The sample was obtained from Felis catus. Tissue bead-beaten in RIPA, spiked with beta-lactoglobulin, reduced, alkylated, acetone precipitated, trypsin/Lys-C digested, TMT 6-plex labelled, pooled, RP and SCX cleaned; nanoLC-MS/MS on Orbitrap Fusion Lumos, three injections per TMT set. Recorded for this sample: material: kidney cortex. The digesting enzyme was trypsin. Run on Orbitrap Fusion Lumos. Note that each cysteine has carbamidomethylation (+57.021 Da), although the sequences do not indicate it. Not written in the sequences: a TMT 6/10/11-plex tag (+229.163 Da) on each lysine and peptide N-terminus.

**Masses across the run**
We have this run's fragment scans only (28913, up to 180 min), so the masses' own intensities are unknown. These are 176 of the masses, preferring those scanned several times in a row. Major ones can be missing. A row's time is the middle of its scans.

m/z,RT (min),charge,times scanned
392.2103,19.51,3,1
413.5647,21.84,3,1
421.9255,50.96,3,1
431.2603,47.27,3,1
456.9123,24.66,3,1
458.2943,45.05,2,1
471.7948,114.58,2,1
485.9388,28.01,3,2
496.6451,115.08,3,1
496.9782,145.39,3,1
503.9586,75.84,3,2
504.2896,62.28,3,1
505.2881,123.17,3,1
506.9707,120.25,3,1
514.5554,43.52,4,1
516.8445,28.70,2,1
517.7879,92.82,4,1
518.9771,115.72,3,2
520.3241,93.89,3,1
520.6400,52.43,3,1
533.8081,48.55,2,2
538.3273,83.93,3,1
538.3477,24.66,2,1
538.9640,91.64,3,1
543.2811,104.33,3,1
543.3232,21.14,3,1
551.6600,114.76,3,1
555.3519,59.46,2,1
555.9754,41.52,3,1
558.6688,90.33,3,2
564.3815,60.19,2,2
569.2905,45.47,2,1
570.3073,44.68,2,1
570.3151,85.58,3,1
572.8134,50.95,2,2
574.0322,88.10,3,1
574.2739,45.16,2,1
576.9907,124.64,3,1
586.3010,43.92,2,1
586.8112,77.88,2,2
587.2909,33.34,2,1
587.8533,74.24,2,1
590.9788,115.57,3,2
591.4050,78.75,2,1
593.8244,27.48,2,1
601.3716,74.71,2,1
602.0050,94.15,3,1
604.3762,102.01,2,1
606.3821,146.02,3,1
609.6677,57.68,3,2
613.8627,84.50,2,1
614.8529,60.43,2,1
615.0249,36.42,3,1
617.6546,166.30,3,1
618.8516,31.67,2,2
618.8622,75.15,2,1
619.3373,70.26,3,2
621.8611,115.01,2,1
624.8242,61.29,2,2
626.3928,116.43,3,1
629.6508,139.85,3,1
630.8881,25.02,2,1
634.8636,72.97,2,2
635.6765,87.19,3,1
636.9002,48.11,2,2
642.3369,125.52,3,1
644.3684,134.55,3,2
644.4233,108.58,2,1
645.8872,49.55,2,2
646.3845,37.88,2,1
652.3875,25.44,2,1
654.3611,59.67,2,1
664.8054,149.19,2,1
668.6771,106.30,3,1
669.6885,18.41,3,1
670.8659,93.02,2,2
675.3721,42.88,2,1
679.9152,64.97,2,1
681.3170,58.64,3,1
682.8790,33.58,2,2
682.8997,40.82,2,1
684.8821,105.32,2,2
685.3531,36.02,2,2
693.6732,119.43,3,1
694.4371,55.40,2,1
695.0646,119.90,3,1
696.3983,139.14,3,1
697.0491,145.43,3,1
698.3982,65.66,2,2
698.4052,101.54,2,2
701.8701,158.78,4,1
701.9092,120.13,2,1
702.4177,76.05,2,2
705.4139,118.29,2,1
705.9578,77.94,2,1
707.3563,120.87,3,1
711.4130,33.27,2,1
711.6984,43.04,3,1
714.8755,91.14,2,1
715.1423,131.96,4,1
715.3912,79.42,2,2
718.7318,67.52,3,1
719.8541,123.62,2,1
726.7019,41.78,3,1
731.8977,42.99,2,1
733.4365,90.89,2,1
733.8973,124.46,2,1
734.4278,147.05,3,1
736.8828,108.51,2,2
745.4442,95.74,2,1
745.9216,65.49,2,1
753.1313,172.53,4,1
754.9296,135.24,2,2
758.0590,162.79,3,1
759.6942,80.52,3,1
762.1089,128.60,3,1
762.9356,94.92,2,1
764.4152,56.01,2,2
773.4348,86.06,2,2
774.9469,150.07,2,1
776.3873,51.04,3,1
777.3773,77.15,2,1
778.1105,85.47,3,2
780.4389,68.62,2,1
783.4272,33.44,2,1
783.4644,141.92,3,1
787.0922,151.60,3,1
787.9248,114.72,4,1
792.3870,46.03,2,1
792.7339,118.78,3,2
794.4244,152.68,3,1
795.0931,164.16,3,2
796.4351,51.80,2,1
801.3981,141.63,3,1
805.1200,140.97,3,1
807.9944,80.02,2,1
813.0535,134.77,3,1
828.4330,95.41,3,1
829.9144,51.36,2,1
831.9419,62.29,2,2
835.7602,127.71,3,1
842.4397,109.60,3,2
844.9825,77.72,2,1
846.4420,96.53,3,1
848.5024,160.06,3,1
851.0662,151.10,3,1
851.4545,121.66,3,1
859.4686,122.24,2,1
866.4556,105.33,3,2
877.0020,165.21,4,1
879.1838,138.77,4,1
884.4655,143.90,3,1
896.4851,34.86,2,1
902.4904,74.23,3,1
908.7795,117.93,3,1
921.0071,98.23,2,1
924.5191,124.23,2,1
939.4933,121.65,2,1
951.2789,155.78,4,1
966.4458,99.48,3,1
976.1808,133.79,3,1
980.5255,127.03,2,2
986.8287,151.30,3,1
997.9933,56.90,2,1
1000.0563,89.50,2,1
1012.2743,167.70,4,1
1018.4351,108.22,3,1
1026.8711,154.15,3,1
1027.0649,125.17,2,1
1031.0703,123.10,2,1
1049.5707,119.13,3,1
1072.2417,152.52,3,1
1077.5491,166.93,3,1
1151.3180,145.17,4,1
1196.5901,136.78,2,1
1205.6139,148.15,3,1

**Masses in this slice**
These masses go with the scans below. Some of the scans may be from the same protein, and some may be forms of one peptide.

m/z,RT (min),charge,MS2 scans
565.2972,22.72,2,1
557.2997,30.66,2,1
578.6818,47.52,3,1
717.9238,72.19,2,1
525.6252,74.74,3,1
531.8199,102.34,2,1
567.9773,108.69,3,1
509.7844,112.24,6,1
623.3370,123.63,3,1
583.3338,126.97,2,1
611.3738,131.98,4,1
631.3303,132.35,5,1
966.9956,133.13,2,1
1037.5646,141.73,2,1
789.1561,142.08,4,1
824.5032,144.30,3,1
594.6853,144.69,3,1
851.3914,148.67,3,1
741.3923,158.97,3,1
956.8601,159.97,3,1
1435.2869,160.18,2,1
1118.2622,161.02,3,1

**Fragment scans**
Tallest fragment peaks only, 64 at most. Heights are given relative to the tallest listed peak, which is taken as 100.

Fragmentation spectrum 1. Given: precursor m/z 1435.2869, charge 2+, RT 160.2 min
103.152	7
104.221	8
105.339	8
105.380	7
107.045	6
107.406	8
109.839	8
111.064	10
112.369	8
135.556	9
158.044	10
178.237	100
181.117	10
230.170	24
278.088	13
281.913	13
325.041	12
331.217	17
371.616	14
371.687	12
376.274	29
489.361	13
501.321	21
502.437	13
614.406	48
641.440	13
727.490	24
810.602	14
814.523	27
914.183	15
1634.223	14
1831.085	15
Match: TIGLLSPGFSEDSETEINFLLK as its M+1 isotope (90%)
Marked peaks: 230.170 -> tag ion | 331.217 -> b1 | 376.274 -> y1 | 489.361 -> y2 | 501.321 -> b3 | 614.406 -> b4 | 727.490 -> b5 | 814.523 -> b6

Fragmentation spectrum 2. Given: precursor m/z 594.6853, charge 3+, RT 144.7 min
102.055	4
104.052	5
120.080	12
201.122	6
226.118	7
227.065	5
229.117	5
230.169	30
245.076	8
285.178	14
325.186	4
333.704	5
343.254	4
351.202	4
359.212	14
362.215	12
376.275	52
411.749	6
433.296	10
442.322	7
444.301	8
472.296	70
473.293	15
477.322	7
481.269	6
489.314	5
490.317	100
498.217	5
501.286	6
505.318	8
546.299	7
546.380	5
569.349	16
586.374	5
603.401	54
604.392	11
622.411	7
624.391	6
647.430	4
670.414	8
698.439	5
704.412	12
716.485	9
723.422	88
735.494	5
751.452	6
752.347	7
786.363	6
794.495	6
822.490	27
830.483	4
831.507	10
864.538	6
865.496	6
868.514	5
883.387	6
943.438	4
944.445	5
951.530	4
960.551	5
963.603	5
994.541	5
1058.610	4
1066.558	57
Match: ELPPGVEDLLNK (99%)
Marked peaks: 102.055 -> imm E | 201.122 -> VE-CO internal | 227.065 -> ED-H2O internal | 229.117 -> VE internal | 230.169 -> tag ion | 245.076 -> ED internal | 351.202 -> PPGV internal | 359.212 -> b1 | 376.275 -> y1 | 444.301 -> a2 | 472.296 -> b2 | 473.293 -> y2-NH3 | 490.317 -> y2 | 498.217 -> PGVED internal | 569.349 -> b3 | 586.374 -> y3-NH3 | 603.401 -> y3 | 716.485 -> y4 | 723.422 -> b5 | 794.495 -> a6 | 822.490 -> b6 | 831.507 -> y5 | 951.530 -> b7 | 960.551 -> y6 | 1066.558 -> b8

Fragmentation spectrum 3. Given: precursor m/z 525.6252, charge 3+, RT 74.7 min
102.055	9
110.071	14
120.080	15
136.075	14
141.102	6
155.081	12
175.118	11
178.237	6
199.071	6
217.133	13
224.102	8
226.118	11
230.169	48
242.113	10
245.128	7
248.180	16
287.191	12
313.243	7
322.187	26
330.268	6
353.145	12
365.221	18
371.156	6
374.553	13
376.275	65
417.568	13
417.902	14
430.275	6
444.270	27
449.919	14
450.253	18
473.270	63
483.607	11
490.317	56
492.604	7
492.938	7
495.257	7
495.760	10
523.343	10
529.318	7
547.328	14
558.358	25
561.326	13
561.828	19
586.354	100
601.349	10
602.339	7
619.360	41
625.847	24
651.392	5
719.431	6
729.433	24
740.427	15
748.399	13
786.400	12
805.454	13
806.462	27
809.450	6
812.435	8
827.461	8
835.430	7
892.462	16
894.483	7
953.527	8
Match: GWIPGSEENK (99%)
Marked peaks: 102.055 -> imm E | 155.081 -> PG internal | 224.102 -> PGS-H2O internal | 230.169 -> tag ion | 242.113 -> PGS internal | 287.191 -> b1 | 371.156 -> PGSE internal | 376.275 -> y1 | 473.270 -> b2 | 490.317 -> y2 | 495.257 -> y7(2+) | 558.358 -> a3 | 586.354 -> b3 | 601.349 -> y3-H2O | 602.339 -> y3-NH3 | 619.360 -> y3 | 740.427 -> b5 | 748.399 -> y4 | 809.450 -> b6-H2O | 827.461 -> b6 | 835.430 -> y5 | 892.462 -> y6

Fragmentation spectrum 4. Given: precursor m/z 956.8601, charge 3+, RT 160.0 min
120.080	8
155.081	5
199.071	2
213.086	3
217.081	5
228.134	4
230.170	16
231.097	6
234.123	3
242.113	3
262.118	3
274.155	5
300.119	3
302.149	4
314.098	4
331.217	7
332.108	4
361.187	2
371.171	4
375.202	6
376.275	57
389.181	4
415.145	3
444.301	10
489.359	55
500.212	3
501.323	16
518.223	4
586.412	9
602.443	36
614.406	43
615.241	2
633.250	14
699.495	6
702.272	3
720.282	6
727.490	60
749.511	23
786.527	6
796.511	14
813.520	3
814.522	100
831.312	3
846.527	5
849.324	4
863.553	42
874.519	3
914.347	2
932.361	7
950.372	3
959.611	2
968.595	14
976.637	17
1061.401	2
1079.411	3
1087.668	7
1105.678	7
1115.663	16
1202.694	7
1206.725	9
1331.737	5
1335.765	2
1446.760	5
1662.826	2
Match: TIGLLSPGFSEDSETEINFLLK (99%)
Marked peaks: 120.080 -> imm F | 155.081 -> PG internal | 199.071 -> SE-H2O internal | 213.086 -> ET-H2O internal | 217.081 -> SE internal | 228.134 -> IN internal | 230.170 -> tag ion | 231.097 -> ET internal | 234.123 -> NF-CO internal | 242.113 -> SPG internal | 262.118 -> NF internal | 302.149 -> PGF internal | 314.098 -> SED-H2O internal | 331.217 -> b1 | 332.108 -> SED internal | 375.202 -> INF internal | 376.275 -> y1 | 389.181 -> SPGF internal | 444.301 -> b2 | 489.359 -> y2 | 501.323 -> b3 | 518.223 -> PGFSE internal | 586.412 -> a4 | 602.443 -> y3 | 614.406 -> b4 | 633.250 -> PGFSED internal | 699.495 -> a5 | 727.490 -> b5 | 749.511 -> y4 | 786.527 -> a6 | 796.511 -> b6-H2O | 814.522 -> b6 | 846.527 -> y5-NH3 | 863.553 -> y5 | 959.611 -> y6-NH3 | 968.595 -> b8 | 976.637 -> y6 | 1087.668 -> y7-H2O | 1105.678 -> y7 | 1115.663 -> b9 | 1202.694 -> b10 | 1206.725 -> y8 | 1331.737 -> b11 | 1335.765 -> y9 | 1446.760 -> b12 | 1662.826 -> b14

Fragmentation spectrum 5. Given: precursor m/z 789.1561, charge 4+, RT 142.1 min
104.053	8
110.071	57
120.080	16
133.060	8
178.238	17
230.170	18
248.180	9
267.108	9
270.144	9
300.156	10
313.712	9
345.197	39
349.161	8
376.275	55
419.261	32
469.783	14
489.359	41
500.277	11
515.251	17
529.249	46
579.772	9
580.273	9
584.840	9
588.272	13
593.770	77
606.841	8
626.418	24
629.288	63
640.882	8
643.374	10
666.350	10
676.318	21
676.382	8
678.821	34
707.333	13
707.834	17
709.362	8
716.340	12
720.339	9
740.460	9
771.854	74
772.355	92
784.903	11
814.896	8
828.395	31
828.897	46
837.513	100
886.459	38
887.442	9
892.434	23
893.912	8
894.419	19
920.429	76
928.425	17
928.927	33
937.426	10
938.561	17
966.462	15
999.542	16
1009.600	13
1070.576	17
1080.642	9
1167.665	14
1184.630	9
Match: N[+0.9840]GANEGFHEAVGEIMSLSAATPNHLK (98%)
Marked peaks: 104.053 -> imm M | 110.071 -> imm H | 120.080 -> imm F | 230.170 -> tag ion | 267.108 -> HE internal | 270.144 -> ATP internal | 300.156 -> EAV internal | 313.712 -> y3(2+) | 345.197 -> b1 | 349.161 -> PNH internal | 376.275 -> y1 | 419.261 -> y5(2+) | 469.783 -> y6(2+) | 489.359 -> y2 | 500.277 -> y12(3+) | 529.249 -> b8(2+) | 593.770 -> b9(2+) | 626.418 -> y3 | 629.288 -> b10(2+) | 640.882 -> y10(2+) | 678.821 -> b11(2+) | 707.333 -> b12(2+) | 707.834 -> b12(2+) isotope | 716.340 -> b5 | 740.460 -> y4 | 771.854 -> b13(2+) | 772.355 -> b13(2+) isotope | 784.903 -> parent-NH3(4+) | 828.395 -> b14(2+) | 828.897 -> b14(2+) isotope | 837.513 -> y5 | 892.434 -> a7 | 893.912 -> b15(2+) | 920.429 -> b7 | 928.425 -> b16-H2O(2+) | 928.927 -> b16-H2O(2+) isotope | 937.426 -> b16(2+) | 938.561 -> y6 | 1009.600 -> y7 | 1080.642 -> y8 | 1167.665 -> y9

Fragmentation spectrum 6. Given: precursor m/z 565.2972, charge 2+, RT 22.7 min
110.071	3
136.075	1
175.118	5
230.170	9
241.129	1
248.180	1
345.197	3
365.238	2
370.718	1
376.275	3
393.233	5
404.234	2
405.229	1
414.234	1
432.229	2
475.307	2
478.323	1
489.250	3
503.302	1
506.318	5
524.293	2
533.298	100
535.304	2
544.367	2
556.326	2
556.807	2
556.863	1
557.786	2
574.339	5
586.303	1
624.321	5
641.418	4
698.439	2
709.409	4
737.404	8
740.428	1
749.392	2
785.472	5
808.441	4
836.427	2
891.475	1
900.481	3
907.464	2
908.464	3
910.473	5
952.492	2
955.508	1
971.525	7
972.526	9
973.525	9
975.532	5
Match: SSVAYAM[+15.9949]R (90%)
Marked peaks: 136.075 -> imm Y | 175.118 -> y1 | 230.170 -> tag ion | 404.234 -> b2 | 475.307 -> a3 | 503.302 -> b3 | 533.298 -> parent-CH4SO(2+) | 556.326 -> b4-H2O | 574.339 -> b4 | 709.409 -> a5 | 737.404 -> b5 | 749.392 -> y7-CH4SO | 808.441 -> b6 | 891.475 -> b7-CH4SO

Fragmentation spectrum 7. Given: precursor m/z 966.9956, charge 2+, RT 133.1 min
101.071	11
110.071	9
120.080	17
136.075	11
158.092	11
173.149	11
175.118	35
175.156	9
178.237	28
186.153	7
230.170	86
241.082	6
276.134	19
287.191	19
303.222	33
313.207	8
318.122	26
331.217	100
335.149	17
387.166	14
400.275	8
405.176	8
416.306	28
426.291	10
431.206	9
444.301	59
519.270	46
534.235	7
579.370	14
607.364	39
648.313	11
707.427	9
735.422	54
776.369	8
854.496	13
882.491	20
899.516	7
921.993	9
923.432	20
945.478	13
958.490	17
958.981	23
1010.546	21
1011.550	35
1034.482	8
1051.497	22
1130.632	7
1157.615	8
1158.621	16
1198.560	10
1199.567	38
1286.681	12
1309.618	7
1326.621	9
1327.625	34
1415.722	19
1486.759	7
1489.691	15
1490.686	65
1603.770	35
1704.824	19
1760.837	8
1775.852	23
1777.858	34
Match: TIYQFQFQEALCR (99%)
Marked peaks: 101.071 -> imm Q | 120.080 -> imm F | 136.075 -> imm Y | 158.092 -> y1-NH3 | 175.118 -> y1 | 230.170 -> tag ion | 276.134 -> QF internal | 303.222 -> a1 | 318.122 -> y2-NH3 | 331.217 -> b1 | 335.149 -> y2 | 387.166 -> FQE-H2O internal | 405.176 -> FQE internal | 416.306 -> a2 | 426.291 -> b2-H2O | 431.206 -> y3-NH3 | 444.301 -> b2 | 519.270 -> y4 | 579.370 -> a3 | 607.364 -> b3 | 648.313 -> y5 | 707.427 -> a4 | 735.422 -> b4 | 776.369 -> y6 | 854.496 -> a5 | 882.491 -> b5 | 923.432 -> y7 | 1010.546 -> b6 | 1051.497 -> y8 | 1157.615 -> b7 | 1198.560 -> y9 | 1326.621 -> y10 | 1489.691 -> y11

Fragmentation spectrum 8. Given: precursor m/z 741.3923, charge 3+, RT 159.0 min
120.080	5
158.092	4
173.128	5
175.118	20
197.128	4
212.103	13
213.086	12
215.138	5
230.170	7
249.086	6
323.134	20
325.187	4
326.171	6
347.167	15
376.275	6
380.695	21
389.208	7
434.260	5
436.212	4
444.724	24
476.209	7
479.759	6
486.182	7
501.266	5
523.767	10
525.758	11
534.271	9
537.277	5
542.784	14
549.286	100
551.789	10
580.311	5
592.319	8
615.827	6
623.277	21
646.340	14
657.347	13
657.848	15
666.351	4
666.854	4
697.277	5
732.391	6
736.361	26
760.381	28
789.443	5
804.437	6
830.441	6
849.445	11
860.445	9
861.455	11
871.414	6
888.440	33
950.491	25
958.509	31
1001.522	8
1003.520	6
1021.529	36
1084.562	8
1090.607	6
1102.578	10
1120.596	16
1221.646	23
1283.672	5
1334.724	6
Match: GFDPNQLTVATLLFEGDR (99%)
Marked peaks: 120.080 -> imm F | 158.092 -> y1-NH3 | 175.118 -> y1 | 197.128 -> LT-H2O internal | 212.103 -> PN internal | 213.086 -> DP internal | 215.138 -> LT internal | 230.170 -> tag ion | 347.167 -> y3 | 434.260 -> b2 | 476.209 -> y4 | 549.286 -> b3 | 623.277 -> y5 | 646.340 -> b4 | 732.391 -> a5 | 736.361 -> y6 | 760.381 -> b5 | 849.445 -> y7 | 860.445 -> a6 | 871.414 -> b6-NH3 | 888.440 -> b6 | 950.491 -> y8 | 1001.522 -> b7 | 1003.520 -> y9-H2O | 1021.529 -> y9 | 1084.562 -> b8-H2O | 1102.578 -> b8 | 1120.596 -> y10 | 1221.646 -> y11 | 1334.724 -> y12

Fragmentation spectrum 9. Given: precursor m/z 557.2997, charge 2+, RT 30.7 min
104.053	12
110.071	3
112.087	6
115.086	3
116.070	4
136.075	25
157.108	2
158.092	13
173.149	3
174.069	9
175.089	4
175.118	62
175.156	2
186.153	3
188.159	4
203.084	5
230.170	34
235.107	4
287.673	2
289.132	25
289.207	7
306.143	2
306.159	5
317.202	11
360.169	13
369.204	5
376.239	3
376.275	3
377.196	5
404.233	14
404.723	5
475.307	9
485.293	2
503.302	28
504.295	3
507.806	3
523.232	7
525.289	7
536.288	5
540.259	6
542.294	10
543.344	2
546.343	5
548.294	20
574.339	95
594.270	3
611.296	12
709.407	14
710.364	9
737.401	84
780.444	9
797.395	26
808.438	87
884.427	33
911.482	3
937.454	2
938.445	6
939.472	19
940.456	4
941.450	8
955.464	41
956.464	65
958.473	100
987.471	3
Against scan 6, the neutral mass is about 15.99 Da lighter. Shared peaks include that scan's b2, b3, b4, b5, b6 and y1.
Match: SSVAYAMR (99%)
Marked peaks: 104.053 -> imm M | 112.087 -> imm R-NH3 | 136.075 -> imm Y | 157.108 -> y1-H2O | 158.092 -> y1-NH3 | 175.089 -> AM-CO internal | 175.118 -> y1 | 203.084 -> AM internal | 230.170 -> tag ion | 235.107 -> AY internal | 289.132 -> y2-NH3 | 289.207 -> a1 | 306.143 -> AYA internal | 306.159 -> y2 | 317.202 -> b1 | 360.169 -> y3-NH3 | 376.239 -> a2 | 377.196 -> y3 | 404.233 -> b2 | 475.307 -> a3 | 485.293 -> b3-H2O | 503.302 -> b3 | 523.232 -> y4-NH3 | 540.259 -> y4 | 546.343 -> a4 | 548.294 -> parent-H2O(2+) | 574.339 -> b4 | 594.270 -> y5-NH3 | 611.296 -> y5 | 709.407 -> a5 | 710.364 -> y6 | 737.401 -> b5 | 780.444 -> a6 | 797.395 -> y7 | 808.438 -> b6 | 911.482 -> a7 | 939.472 -> b7

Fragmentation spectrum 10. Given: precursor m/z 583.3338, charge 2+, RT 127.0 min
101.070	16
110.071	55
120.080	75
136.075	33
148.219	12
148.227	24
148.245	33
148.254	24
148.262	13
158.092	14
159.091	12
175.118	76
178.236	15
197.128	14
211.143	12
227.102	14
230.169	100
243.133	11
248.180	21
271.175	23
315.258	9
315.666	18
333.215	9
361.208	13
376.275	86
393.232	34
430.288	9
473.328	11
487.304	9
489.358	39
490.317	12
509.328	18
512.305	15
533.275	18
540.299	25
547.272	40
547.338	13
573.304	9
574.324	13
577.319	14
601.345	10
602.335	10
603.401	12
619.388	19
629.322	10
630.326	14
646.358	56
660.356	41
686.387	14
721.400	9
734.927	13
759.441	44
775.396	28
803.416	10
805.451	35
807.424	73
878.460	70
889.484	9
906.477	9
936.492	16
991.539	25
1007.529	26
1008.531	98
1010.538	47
Match: MGELFALR (99%)
Marked peaks: 120.080 -> imm F | 158.092 -> y1-NH3 | 175.118 -> y1 | 230.169 -> tag ion | 271.175 -> y2-NH3 | 333.215 -> a1 | 361.208 -> b1 | 547.272 -> b3 | 574.324 -> parent-H2O(2+) | 619.388 -> y5 | 660.356 -> b4 | 805.451 -> y7 | 807.424 -> b5 | 878.460 -> b6 | 991.539 -> b7

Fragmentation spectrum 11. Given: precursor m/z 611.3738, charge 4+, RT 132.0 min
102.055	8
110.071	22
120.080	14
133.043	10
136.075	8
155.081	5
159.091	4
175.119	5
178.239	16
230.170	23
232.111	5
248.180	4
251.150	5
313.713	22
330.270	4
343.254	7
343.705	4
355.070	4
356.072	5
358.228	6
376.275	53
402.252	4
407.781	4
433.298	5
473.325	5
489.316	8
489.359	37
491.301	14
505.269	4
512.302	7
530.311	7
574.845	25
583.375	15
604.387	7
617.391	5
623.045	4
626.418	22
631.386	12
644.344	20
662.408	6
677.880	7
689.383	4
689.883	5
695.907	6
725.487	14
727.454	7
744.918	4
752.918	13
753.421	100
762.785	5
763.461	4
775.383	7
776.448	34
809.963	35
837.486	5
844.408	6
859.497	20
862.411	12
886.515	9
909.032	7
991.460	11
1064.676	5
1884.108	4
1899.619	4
Match: KNIYGNIEDLVVHIK (99%)
Marked peaks: 102.055 -> imm E | 110.071 -> imm H | 136.075 -> imm Y | 230.170 -> tag ion | 251.150 -> HI internal | 313.713 -> y3(2+) | 376.275 -> y1 | 407.781 -> b3(2+) | 489.316 -> b4(2+) | 489.359 -> y2 | 574.845 -> b6(2+) | 626.418 -> y3 | 631.386 -> b7(2+) | 695.907 -> b8(2+) | 725.487 -> y4 | 753.421 -> b9(2+) | 809.963 -> b10(2+) | 859.497 -> b11(2+) | 909.032 -> b12(2+)

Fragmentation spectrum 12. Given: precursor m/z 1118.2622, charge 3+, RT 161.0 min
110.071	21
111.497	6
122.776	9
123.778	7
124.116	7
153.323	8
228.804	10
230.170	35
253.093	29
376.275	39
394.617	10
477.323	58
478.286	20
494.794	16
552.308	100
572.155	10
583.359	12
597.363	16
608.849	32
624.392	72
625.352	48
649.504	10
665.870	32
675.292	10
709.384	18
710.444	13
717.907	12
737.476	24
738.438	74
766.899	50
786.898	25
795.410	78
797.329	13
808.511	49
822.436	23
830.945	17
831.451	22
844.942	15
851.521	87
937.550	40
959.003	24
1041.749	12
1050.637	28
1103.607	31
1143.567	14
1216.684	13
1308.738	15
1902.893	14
Match: TFFILHDINSDGVLDEQELEALFTK (99%)
Marked peaks: 110.071 -> imm H | 230.170 -> tag ion | 253.093 -> HD internal | 376.275 -> y1 | 477.323 -> y2 | 478.286 -> b2 | 494.794 -> b6(2+) | 552.308 -> b7(2+) | 597.363 -> a3 | 608.849 -> b8(2+) | 624.392 -> y3 | 625.352 -> b3 | 665.870 -> b9(2+) | 709.384 -> b10(2+) | 710.444 -> a4 | 737.476 -> y4 | 738.438 -> b4 | 766.899 -> b11(2+) | 786.898 -> b12-NH3(2+) | 795.410 -> b12(2+) | 808.511 -> y5 | 844.942 -> b13(2+) | 851.521 -> b5 | 937.550 -> y6 | 959.003 -> b15(2+) | 1050.637 -> y7 | 1103.607 -> b7 | 1143.567 -> b18-NH3(2+) | 1216.684 -> b8

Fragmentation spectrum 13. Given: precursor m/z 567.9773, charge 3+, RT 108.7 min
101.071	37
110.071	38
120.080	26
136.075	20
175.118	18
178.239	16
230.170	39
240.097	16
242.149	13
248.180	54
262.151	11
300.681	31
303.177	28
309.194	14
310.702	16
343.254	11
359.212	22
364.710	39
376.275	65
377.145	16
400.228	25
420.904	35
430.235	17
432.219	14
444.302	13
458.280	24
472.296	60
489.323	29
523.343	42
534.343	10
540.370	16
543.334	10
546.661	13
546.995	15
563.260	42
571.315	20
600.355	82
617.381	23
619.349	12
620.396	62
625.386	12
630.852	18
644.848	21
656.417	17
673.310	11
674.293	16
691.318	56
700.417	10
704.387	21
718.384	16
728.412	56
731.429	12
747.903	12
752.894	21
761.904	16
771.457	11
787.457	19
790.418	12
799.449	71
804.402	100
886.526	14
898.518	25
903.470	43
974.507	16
Match: ELQQAVLQMEQR (99%)
Marked peaks: 101.071 -> imm Q | 175.118 -> y1 | 230.170 -> tag ion | 303.177 -> y2 | 359.212 -> b1 | 432.219 -> y3 | 444.302 -> a2 | 472.296 -> b2 | 563.260 -> y4 | 600.355 -> b3 | 673.310 -> y5-H2O | 674.293 -> y5-NH3 | 691.318 -> y5 | 700.417 -> a4 | 728.412 -> b4 | 771.457 -> a5 | 799.449 -> b5 | 804.402 -> y6 | 898.518 -> b6 | 903.470 -> y7 | 974.507 -> y8

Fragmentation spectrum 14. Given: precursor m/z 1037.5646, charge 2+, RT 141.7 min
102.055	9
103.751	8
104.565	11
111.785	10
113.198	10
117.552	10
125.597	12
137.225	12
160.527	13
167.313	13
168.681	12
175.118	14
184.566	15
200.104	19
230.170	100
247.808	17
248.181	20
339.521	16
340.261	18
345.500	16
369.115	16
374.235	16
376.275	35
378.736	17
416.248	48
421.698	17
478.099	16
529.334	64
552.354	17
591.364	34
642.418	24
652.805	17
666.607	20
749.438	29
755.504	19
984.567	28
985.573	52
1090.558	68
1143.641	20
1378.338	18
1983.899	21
Match: WLLLNDPEDASSGAK (99%)
Marked peaks: 102.055 -> imm E | 230.170 -> tag ion | 340.261 -> LLL internal | 376.275 -> y1 | 416.248 -> b1 | 529.334 -> b2 | 591.364 -> y4 | 642.418 -> b3 | 749.438 -> y6 | 755.504 -> b4 | 984.567 -> b6 | 1090.558 -> y9

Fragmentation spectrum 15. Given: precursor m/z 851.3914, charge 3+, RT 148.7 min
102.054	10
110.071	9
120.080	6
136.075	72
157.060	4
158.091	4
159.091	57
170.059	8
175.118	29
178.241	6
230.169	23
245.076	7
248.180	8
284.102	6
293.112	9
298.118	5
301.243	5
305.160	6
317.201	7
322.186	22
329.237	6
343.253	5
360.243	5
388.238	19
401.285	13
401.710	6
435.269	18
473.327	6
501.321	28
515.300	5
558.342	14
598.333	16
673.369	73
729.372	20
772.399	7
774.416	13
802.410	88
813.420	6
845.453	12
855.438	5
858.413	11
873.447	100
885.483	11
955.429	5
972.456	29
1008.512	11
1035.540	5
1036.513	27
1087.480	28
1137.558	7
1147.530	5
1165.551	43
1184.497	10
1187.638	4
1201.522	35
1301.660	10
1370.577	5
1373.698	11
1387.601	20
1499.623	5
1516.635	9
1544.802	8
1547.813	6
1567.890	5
Match: SALGDEAYEWNDNEMYLFR (99%)
Marked peaks: 102.054 -> imm E | 120.080 -> imm F | 136.075 -> imm Y | 158.091 -> y1-NH3 | 159.091 -> imm W | 175.118 -> y1 | 230.169 -> tag ion | 245.076 -> DE internal | 293.112 -> YE internal | 305.160 -> y2-NH3 | 317.201 -> b1 | 322.186 -> y2 | 360.243 -> a2 | 388.238 -> b2 | 435.269 -> y3 | 473.327 -> a3 | 501.321 -> b3 | 558.342 -> b4 | 598.333 -> y4 | 673.369 -> b5 | 729.372 -> y5 | 774.416 -> a6 | 802.410 -> b6 | 845.453 -> a7 | 855.438 -> b7-H2O | 858.413 -> y6 | 873.447 -> b7 | 955.429 -> y7-NH3 | 972.456 -> y7 | 1008.512 -> a8 | 1036.513 -> b8 | 1087.480 -> y8 | 1137.558 -> a9 | 1147.530 -> b9-H2O | 1165.551 -> b9 | 1184.497 -> y9-NH3 | 1201.522 -> y9 | 1370.577 -> y10-NH3 | 1387.601 -> y10 | 1499.623 -> y11-NH3 | 1516.635 -> y11

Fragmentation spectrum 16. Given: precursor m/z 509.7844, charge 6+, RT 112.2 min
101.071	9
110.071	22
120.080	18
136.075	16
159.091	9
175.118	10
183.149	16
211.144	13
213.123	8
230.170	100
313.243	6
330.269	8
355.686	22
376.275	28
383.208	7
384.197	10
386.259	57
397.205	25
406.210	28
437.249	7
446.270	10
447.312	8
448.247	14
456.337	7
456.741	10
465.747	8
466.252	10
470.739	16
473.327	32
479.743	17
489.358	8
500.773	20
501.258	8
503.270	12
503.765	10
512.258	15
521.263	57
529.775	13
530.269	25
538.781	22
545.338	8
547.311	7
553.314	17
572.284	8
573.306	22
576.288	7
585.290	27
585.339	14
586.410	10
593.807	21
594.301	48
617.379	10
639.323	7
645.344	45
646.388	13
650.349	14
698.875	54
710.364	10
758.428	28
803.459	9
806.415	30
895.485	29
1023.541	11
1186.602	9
Match: DVEHTFTQIKPLYQHLHAYVR (99%)
Marked peaks: 101.071 -> imm Q | 110.071 -> imm H | 120.080 -> imm F | 136.075 -> imm Y | 175.118 -> y1 | 183.149 -> PL-CO internal | 211.144 -> PL internal | 230.170 -> tag ion | 355.686 -> b4(2+) | 397.205 -> b5-H2O(2+) | 406.210 -> b5(2+) | 437.249 -> y3 | 448.247 -> y7(2+) | 466.252 -> y11(3+) | 470.739 -> b6-H2O(2+) | 479.743 -> b6(2+) | 503.765 -> y8-NH3(2+) | 521.263 -> b7-H2O(2+) | 530.269 -> b7(2+) | 553.314 -> b10(3+) | 573.306 -> b3 | 585.290 -> b8-H2O(2+) | 585.339 -> y12(3+) | 593.807 -> y9(2+) | 594.301 -> b8(2+) | 639.323 -> PLYQH internal | 645.344 -> y5 | 650.349 -> y10(2+) | 698.875 -> y11(2+) | 710.364 -> b4 | 758.428 -> y6 | 895.485 -> y7 | 1023.541 -> y8 | 1186.602 -> y9

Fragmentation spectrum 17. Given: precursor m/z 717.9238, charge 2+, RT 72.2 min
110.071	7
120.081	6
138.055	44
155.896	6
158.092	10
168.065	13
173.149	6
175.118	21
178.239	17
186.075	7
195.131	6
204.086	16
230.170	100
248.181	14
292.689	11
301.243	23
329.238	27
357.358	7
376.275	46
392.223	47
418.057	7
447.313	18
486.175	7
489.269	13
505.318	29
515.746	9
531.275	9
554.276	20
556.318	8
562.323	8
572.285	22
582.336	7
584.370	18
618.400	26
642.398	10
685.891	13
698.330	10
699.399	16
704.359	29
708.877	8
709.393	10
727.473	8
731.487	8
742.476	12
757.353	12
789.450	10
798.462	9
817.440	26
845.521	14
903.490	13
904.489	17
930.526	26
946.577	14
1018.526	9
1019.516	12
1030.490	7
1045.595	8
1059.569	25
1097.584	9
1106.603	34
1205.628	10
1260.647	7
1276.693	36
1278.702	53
Match: VCTNIIEK (99%)
Marked peaks: 230.170 -> tag ion | 301.243 -> a1 | 329.238 -> b1 | 376.275 -> y1 | 489.269 -> b2 | 505.318 -> y2 | 562.323 -> a3 | 618.400 -> y3 | 704.359 -> b4 | 731.487 -> y4 | 789.450 -> a5 | 817.440 -> b5 | 845.521 -> y5 | 930.526 -> b6 | 946.577 -> y6 | 1059.569 -> b7 | 1106.603 -> y7

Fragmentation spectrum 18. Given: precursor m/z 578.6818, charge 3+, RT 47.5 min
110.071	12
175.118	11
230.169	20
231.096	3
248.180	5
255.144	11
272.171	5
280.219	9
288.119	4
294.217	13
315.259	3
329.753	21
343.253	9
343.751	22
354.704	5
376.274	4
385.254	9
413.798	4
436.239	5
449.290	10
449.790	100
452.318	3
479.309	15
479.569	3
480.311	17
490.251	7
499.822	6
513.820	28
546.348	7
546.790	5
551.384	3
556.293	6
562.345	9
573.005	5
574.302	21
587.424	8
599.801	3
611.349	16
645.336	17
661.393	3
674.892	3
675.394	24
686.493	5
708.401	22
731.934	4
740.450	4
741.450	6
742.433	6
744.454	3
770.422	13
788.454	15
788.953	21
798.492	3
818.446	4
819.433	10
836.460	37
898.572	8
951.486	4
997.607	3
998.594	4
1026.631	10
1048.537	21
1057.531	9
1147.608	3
Match: KVPDQPPELPR (99%)
Marked peaks: 175.118 -> y1 | 230.169 -> tag ion | 255.144 -> y2-NH3 | 272.171 -> y2 | 294.217 -> b1(2+) | 343.751 -> b2(2+) | 354.704 -> y6(2+) | 385.254 -> y3 | 449.790 -> b4(2+) | 513.820 -> b5(2+) | 562.345 -> b6(2+) | 573.005 -> parent-NH3(3+) | 574.302 -> y10(2+) | 587.424 -> b1 | 611.349 -> y5 | 675.394 -> b8(2+) | 686.493 -> b2 | 708.401 -> y6 | 731.934 -> b9(2+) | 818.446 -> y7-H2O | 819.433 -> y7-NH3 | 836.460 -> y7 | 898.572 -> b4 | 951.486 -> y8 | 1026.631 -> b5 | 1048.537 -> y9 | 1147.608 -> y10

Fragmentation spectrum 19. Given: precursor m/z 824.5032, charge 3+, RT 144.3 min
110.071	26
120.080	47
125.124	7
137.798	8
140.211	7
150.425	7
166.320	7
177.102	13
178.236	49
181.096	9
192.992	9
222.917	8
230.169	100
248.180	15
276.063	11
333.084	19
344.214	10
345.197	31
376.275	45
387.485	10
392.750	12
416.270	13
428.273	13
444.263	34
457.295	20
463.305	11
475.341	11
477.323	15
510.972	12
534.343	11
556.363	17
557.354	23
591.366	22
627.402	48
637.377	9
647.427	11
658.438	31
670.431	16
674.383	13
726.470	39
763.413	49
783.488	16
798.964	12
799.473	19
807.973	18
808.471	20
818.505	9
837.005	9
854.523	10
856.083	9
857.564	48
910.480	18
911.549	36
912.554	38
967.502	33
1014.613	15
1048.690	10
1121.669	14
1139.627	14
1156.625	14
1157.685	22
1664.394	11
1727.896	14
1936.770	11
Match: DVIIEIEDTKPLLASK (99%)
Marked peaks: 230.169 -> tag ion | 345.197 -> b1 | 376.275 -> y1 | 416.270 -> a2 | 444.263 -> b2 | 463.305 -> y2 | 534.343 -> y3 | 556.363 -> TKP internal | 557.354 -> b3 | 647.427 -> y4 | 658.438 -> y8(2+) | 670.431 -> b4 | 798.964 -> b10-H2O(2+) | 799.473 -> b5 | 807.973 -> b10(2+) | 808.471 -> b10(2+) isotope | 818.505 -> parent-H2O(3+) | 837.005 -> y11(2+) | 857.564 -> y6 | 912.554 -> b6 | 1014.613 -> y14(2+) | 1156.625 -> b8

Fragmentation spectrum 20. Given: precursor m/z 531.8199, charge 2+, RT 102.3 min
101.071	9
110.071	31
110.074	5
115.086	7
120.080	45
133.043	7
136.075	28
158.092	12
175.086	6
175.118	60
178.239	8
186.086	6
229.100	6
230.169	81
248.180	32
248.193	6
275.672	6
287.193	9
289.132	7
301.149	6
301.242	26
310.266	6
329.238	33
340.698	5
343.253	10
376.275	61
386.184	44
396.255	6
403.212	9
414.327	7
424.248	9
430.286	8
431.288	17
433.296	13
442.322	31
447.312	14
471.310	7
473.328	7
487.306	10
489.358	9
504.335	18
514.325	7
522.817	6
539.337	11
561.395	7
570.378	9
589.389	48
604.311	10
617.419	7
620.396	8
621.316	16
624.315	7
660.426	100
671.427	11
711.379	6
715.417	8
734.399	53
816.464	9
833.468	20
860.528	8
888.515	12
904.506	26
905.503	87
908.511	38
Match: VLFAPMR (98%)
Marked peaks: 120.080 -> imm F | 158.092 -> y1-NH3 | 175.118 -> y1 | 229.100 -> PM internal | 230.169 -> tag ion | 289.132 -> y2-NH3 | 301.242 -> a1 | 329.238 -> b1 | 386.184 -> y3-NH3 | 403.212 -> y3 | 414.327 -> a2 | 442.322 -> b2 | 522.817 -> parent-H2O(2+) | 561.395 -> a3 | 589.389 -> b3 | 621.316 -> y5 | 660.426 -> b4 | 734.399 -> y6 | 860.528 -> a6 | 888.515 -> b6

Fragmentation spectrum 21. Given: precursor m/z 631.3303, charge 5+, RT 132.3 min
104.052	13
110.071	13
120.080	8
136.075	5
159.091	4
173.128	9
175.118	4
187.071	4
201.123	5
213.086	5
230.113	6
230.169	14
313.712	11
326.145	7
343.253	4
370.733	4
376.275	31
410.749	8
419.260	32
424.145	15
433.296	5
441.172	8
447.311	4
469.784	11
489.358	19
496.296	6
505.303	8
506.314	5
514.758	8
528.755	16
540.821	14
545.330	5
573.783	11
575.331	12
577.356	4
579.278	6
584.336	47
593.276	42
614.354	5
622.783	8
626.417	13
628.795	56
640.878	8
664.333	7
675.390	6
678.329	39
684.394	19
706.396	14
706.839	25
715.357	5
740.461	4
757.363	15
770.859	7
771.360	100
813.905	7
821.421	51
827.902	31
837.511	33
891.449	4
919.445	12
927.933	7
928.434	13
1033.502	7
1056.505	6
Against scan 5, this peptide measures about 0.98 Da lighter. Recurring here: that scan's y2, y3, y3(2+), y4, y5, y5(2+), y6(2+) and y10(2+). Shifted by that mass, divided by the ion's charge: scan 5's b5 to 715.357, b7 to 919.445, b8(2+) to 528.755, b9(2+) to 593.276, b10(2+) to 628.795.
Match: NGANEGFHEAVGEIMSLSAATPNHLK (99%)
Marked peaks: 104.052 -> imm M | 110.071 -> imm H | 120.080 -> imm F | 173.128 -> SL-CO internal | 187.071 -> EG internal | 201.123 -> SL internal | 230.113 -> SAA internal | 230.169 -> tag ion | 313.712 -> y3(2+) | 370.733 -> y4(2+) | 376.275 -> y1 | 410.749 -> y5-NH3(2+) | 419.260 -> y5(2+) | 469.784 -> y6(2+) | 489.358 -> y2 | 496.296 -> y7-H2O(2+) | 505.303 -> y7(2+) | 528.755 -> b8(2+) | 540.821 -> y8(2+) | 575.331 -> y9-H2O(2+) | 584.336 -> y9(2+) | 593.276 -> b9(2+) | 626.417 -> y3 | 628.795 -> b10(2+) | 640.878 -> y10(2+) | 675.390 -> y11-H2O(2+) | 678.329 -> b11(2+) | 684.394 -> y11(2+) | 706.839 -> b12(2+) | 715.357 -> b5 | 740.461 -> y4 | 771.360 -> b13(2+) | 827.902 -> b14(2+) | 837.511 -> y5 | 891.449 -> a7 | 919.445 -> b7 | 927.933 -> b16-H2O(2+) | 928.434 -> b16-NH3(2+) | 1056.505 -> b8

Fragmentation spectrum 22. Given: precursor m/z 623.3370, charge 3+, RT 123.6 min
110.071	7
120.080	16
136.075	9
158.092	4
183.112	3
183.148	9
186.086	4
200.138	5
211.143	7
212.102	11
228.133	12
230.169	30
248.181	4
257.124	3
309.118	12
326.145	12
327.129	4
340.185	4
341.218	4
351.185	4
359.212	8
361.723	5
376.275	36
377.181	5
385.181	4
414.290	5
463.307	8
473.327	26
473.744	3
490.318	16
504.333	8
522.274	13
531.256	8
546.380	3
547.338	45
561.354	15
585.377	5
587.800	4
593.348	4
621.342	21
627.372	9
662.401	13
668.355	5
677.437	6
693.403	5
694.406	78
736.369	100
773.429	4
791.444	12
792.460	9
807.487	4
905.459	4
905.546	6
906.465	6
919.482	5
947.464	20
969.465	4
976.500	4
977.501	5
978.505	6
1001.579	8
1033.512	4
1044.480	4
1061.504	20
Match: EYVDPNNIFGNK (99%)
Marked peaks: 120.080 -> imm F | 136.075 -> imm Y | 200.138 -> NI-CO internal | 212.102 -> PN internal | 228.133 -> NI internal | 230.169 -> tag ion | 326.145 -> PNN internal | 327.129 -> DPN internal | 359.212 -> b1 | 376.275 -> y1 | 490.318 -> y2 | 522.274 -> b2 | 547.338 -> y3 | 593.348 -> a3 | 621.342 -> b3 | 694.406 -> y4 | 736.369 -> b4 | 807.487 -> y5 | 947.464 -> b6 | 1033.512 -> a7 | 1044.480 -> b7-NH3 | 1061.504 -> b7

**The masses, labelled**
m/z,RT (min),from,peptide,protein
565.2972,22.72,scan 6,SSVAYAM[+15.9949]R,ACE2
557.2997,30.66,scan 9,SSVAYAMR,ACE2
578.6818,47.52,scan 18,KVPDQPPELPR,NUCB1
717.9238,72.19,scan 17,VCTNIIEK,MYOF
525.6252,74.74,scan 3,GWIPGSEENK,MYOF
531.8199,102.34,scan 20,VLFAPMR,MVP
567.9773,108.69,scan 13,ELQQAVLQMEQR,NUCB1
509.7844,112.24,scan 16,DVEHTFTQIKPLYQHLHAYVR,ACE2
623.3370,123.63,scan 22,EYVDPNNIFGNK,AGPS
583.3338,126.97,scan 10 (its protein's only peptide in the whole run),MGELFALR,RMND1 (rests on one peptide)
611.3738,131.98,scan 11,KNIYGNIEDLVVHIK,AGPS
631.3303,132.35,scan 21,NGANEGFHEAVGEIMSLSAATPNHLK,ACE2
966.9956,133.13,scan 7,TIYQFQFQEALCR,ACE2
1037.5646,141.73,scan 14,WLLLNDPEDASSGAK,MYOF
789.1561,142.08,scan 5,N[+0.9840]GANEGFHEAVGEIMSLSAATPNHLK,ACE2
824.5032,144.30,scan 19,DVIIEIEDTKPLLASK,MYOF
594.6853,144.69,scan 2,ELPPGVEDLLNK,MVP
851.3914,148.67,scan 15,SALGDEAYEWNDNEMYLFR,ACE2
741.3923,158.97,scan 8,GFDPNQLTVATLLFEGDR,AGPS
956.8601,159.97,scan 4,TIGLLSPGFSEDSETEINFLLK,ACE2
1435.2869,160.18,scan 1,TIGLLSPGFSEDSETEINFLLK as its M+1 isotope,ACE2
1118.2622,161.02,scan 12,TFFILHDINSDGVLDEQELEALFTK,NUCB1

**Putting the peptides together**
- Scans 1, 4, 5, 6, 7, 9, 15, 16 and 21: 6 peptides of Angiotensin-converting enzyme 2 (ACE2, Q56H28). These scans cover residues 225-245, 394-441, 519-531 and 626-652 of its 805 residues.
- Scans 2 and 20: 2 peptides of Major vault protein (MVP, A0ABI7ZBV4). These scans cover residues 43-49 and 418-429 of its 890 residues.
- Scans 3, 14, 17 and 19: 4 peptides of C2 domain-containing protein (MYOF, A0ABI7XJ63). These scans cover residues 299-313, 408-415, 1427-1442 and 1838-1847 of its 2080 residues.
- Scans 8, 11 and 22: 3 peptides of Alkylglycerone-phosphate synthase (AGPS, A0ABI7ZJI6). These scans cover residues 380-394, 514-531 and 701-712 of its 715 residues.
- Scans 12, 13 and 18: 3 peptides of Nucleobindin-1 (NUCB1, A0ABI8A8E5). These scans cover residues 251-275, 392-403 and 448-458 of its 464 residues.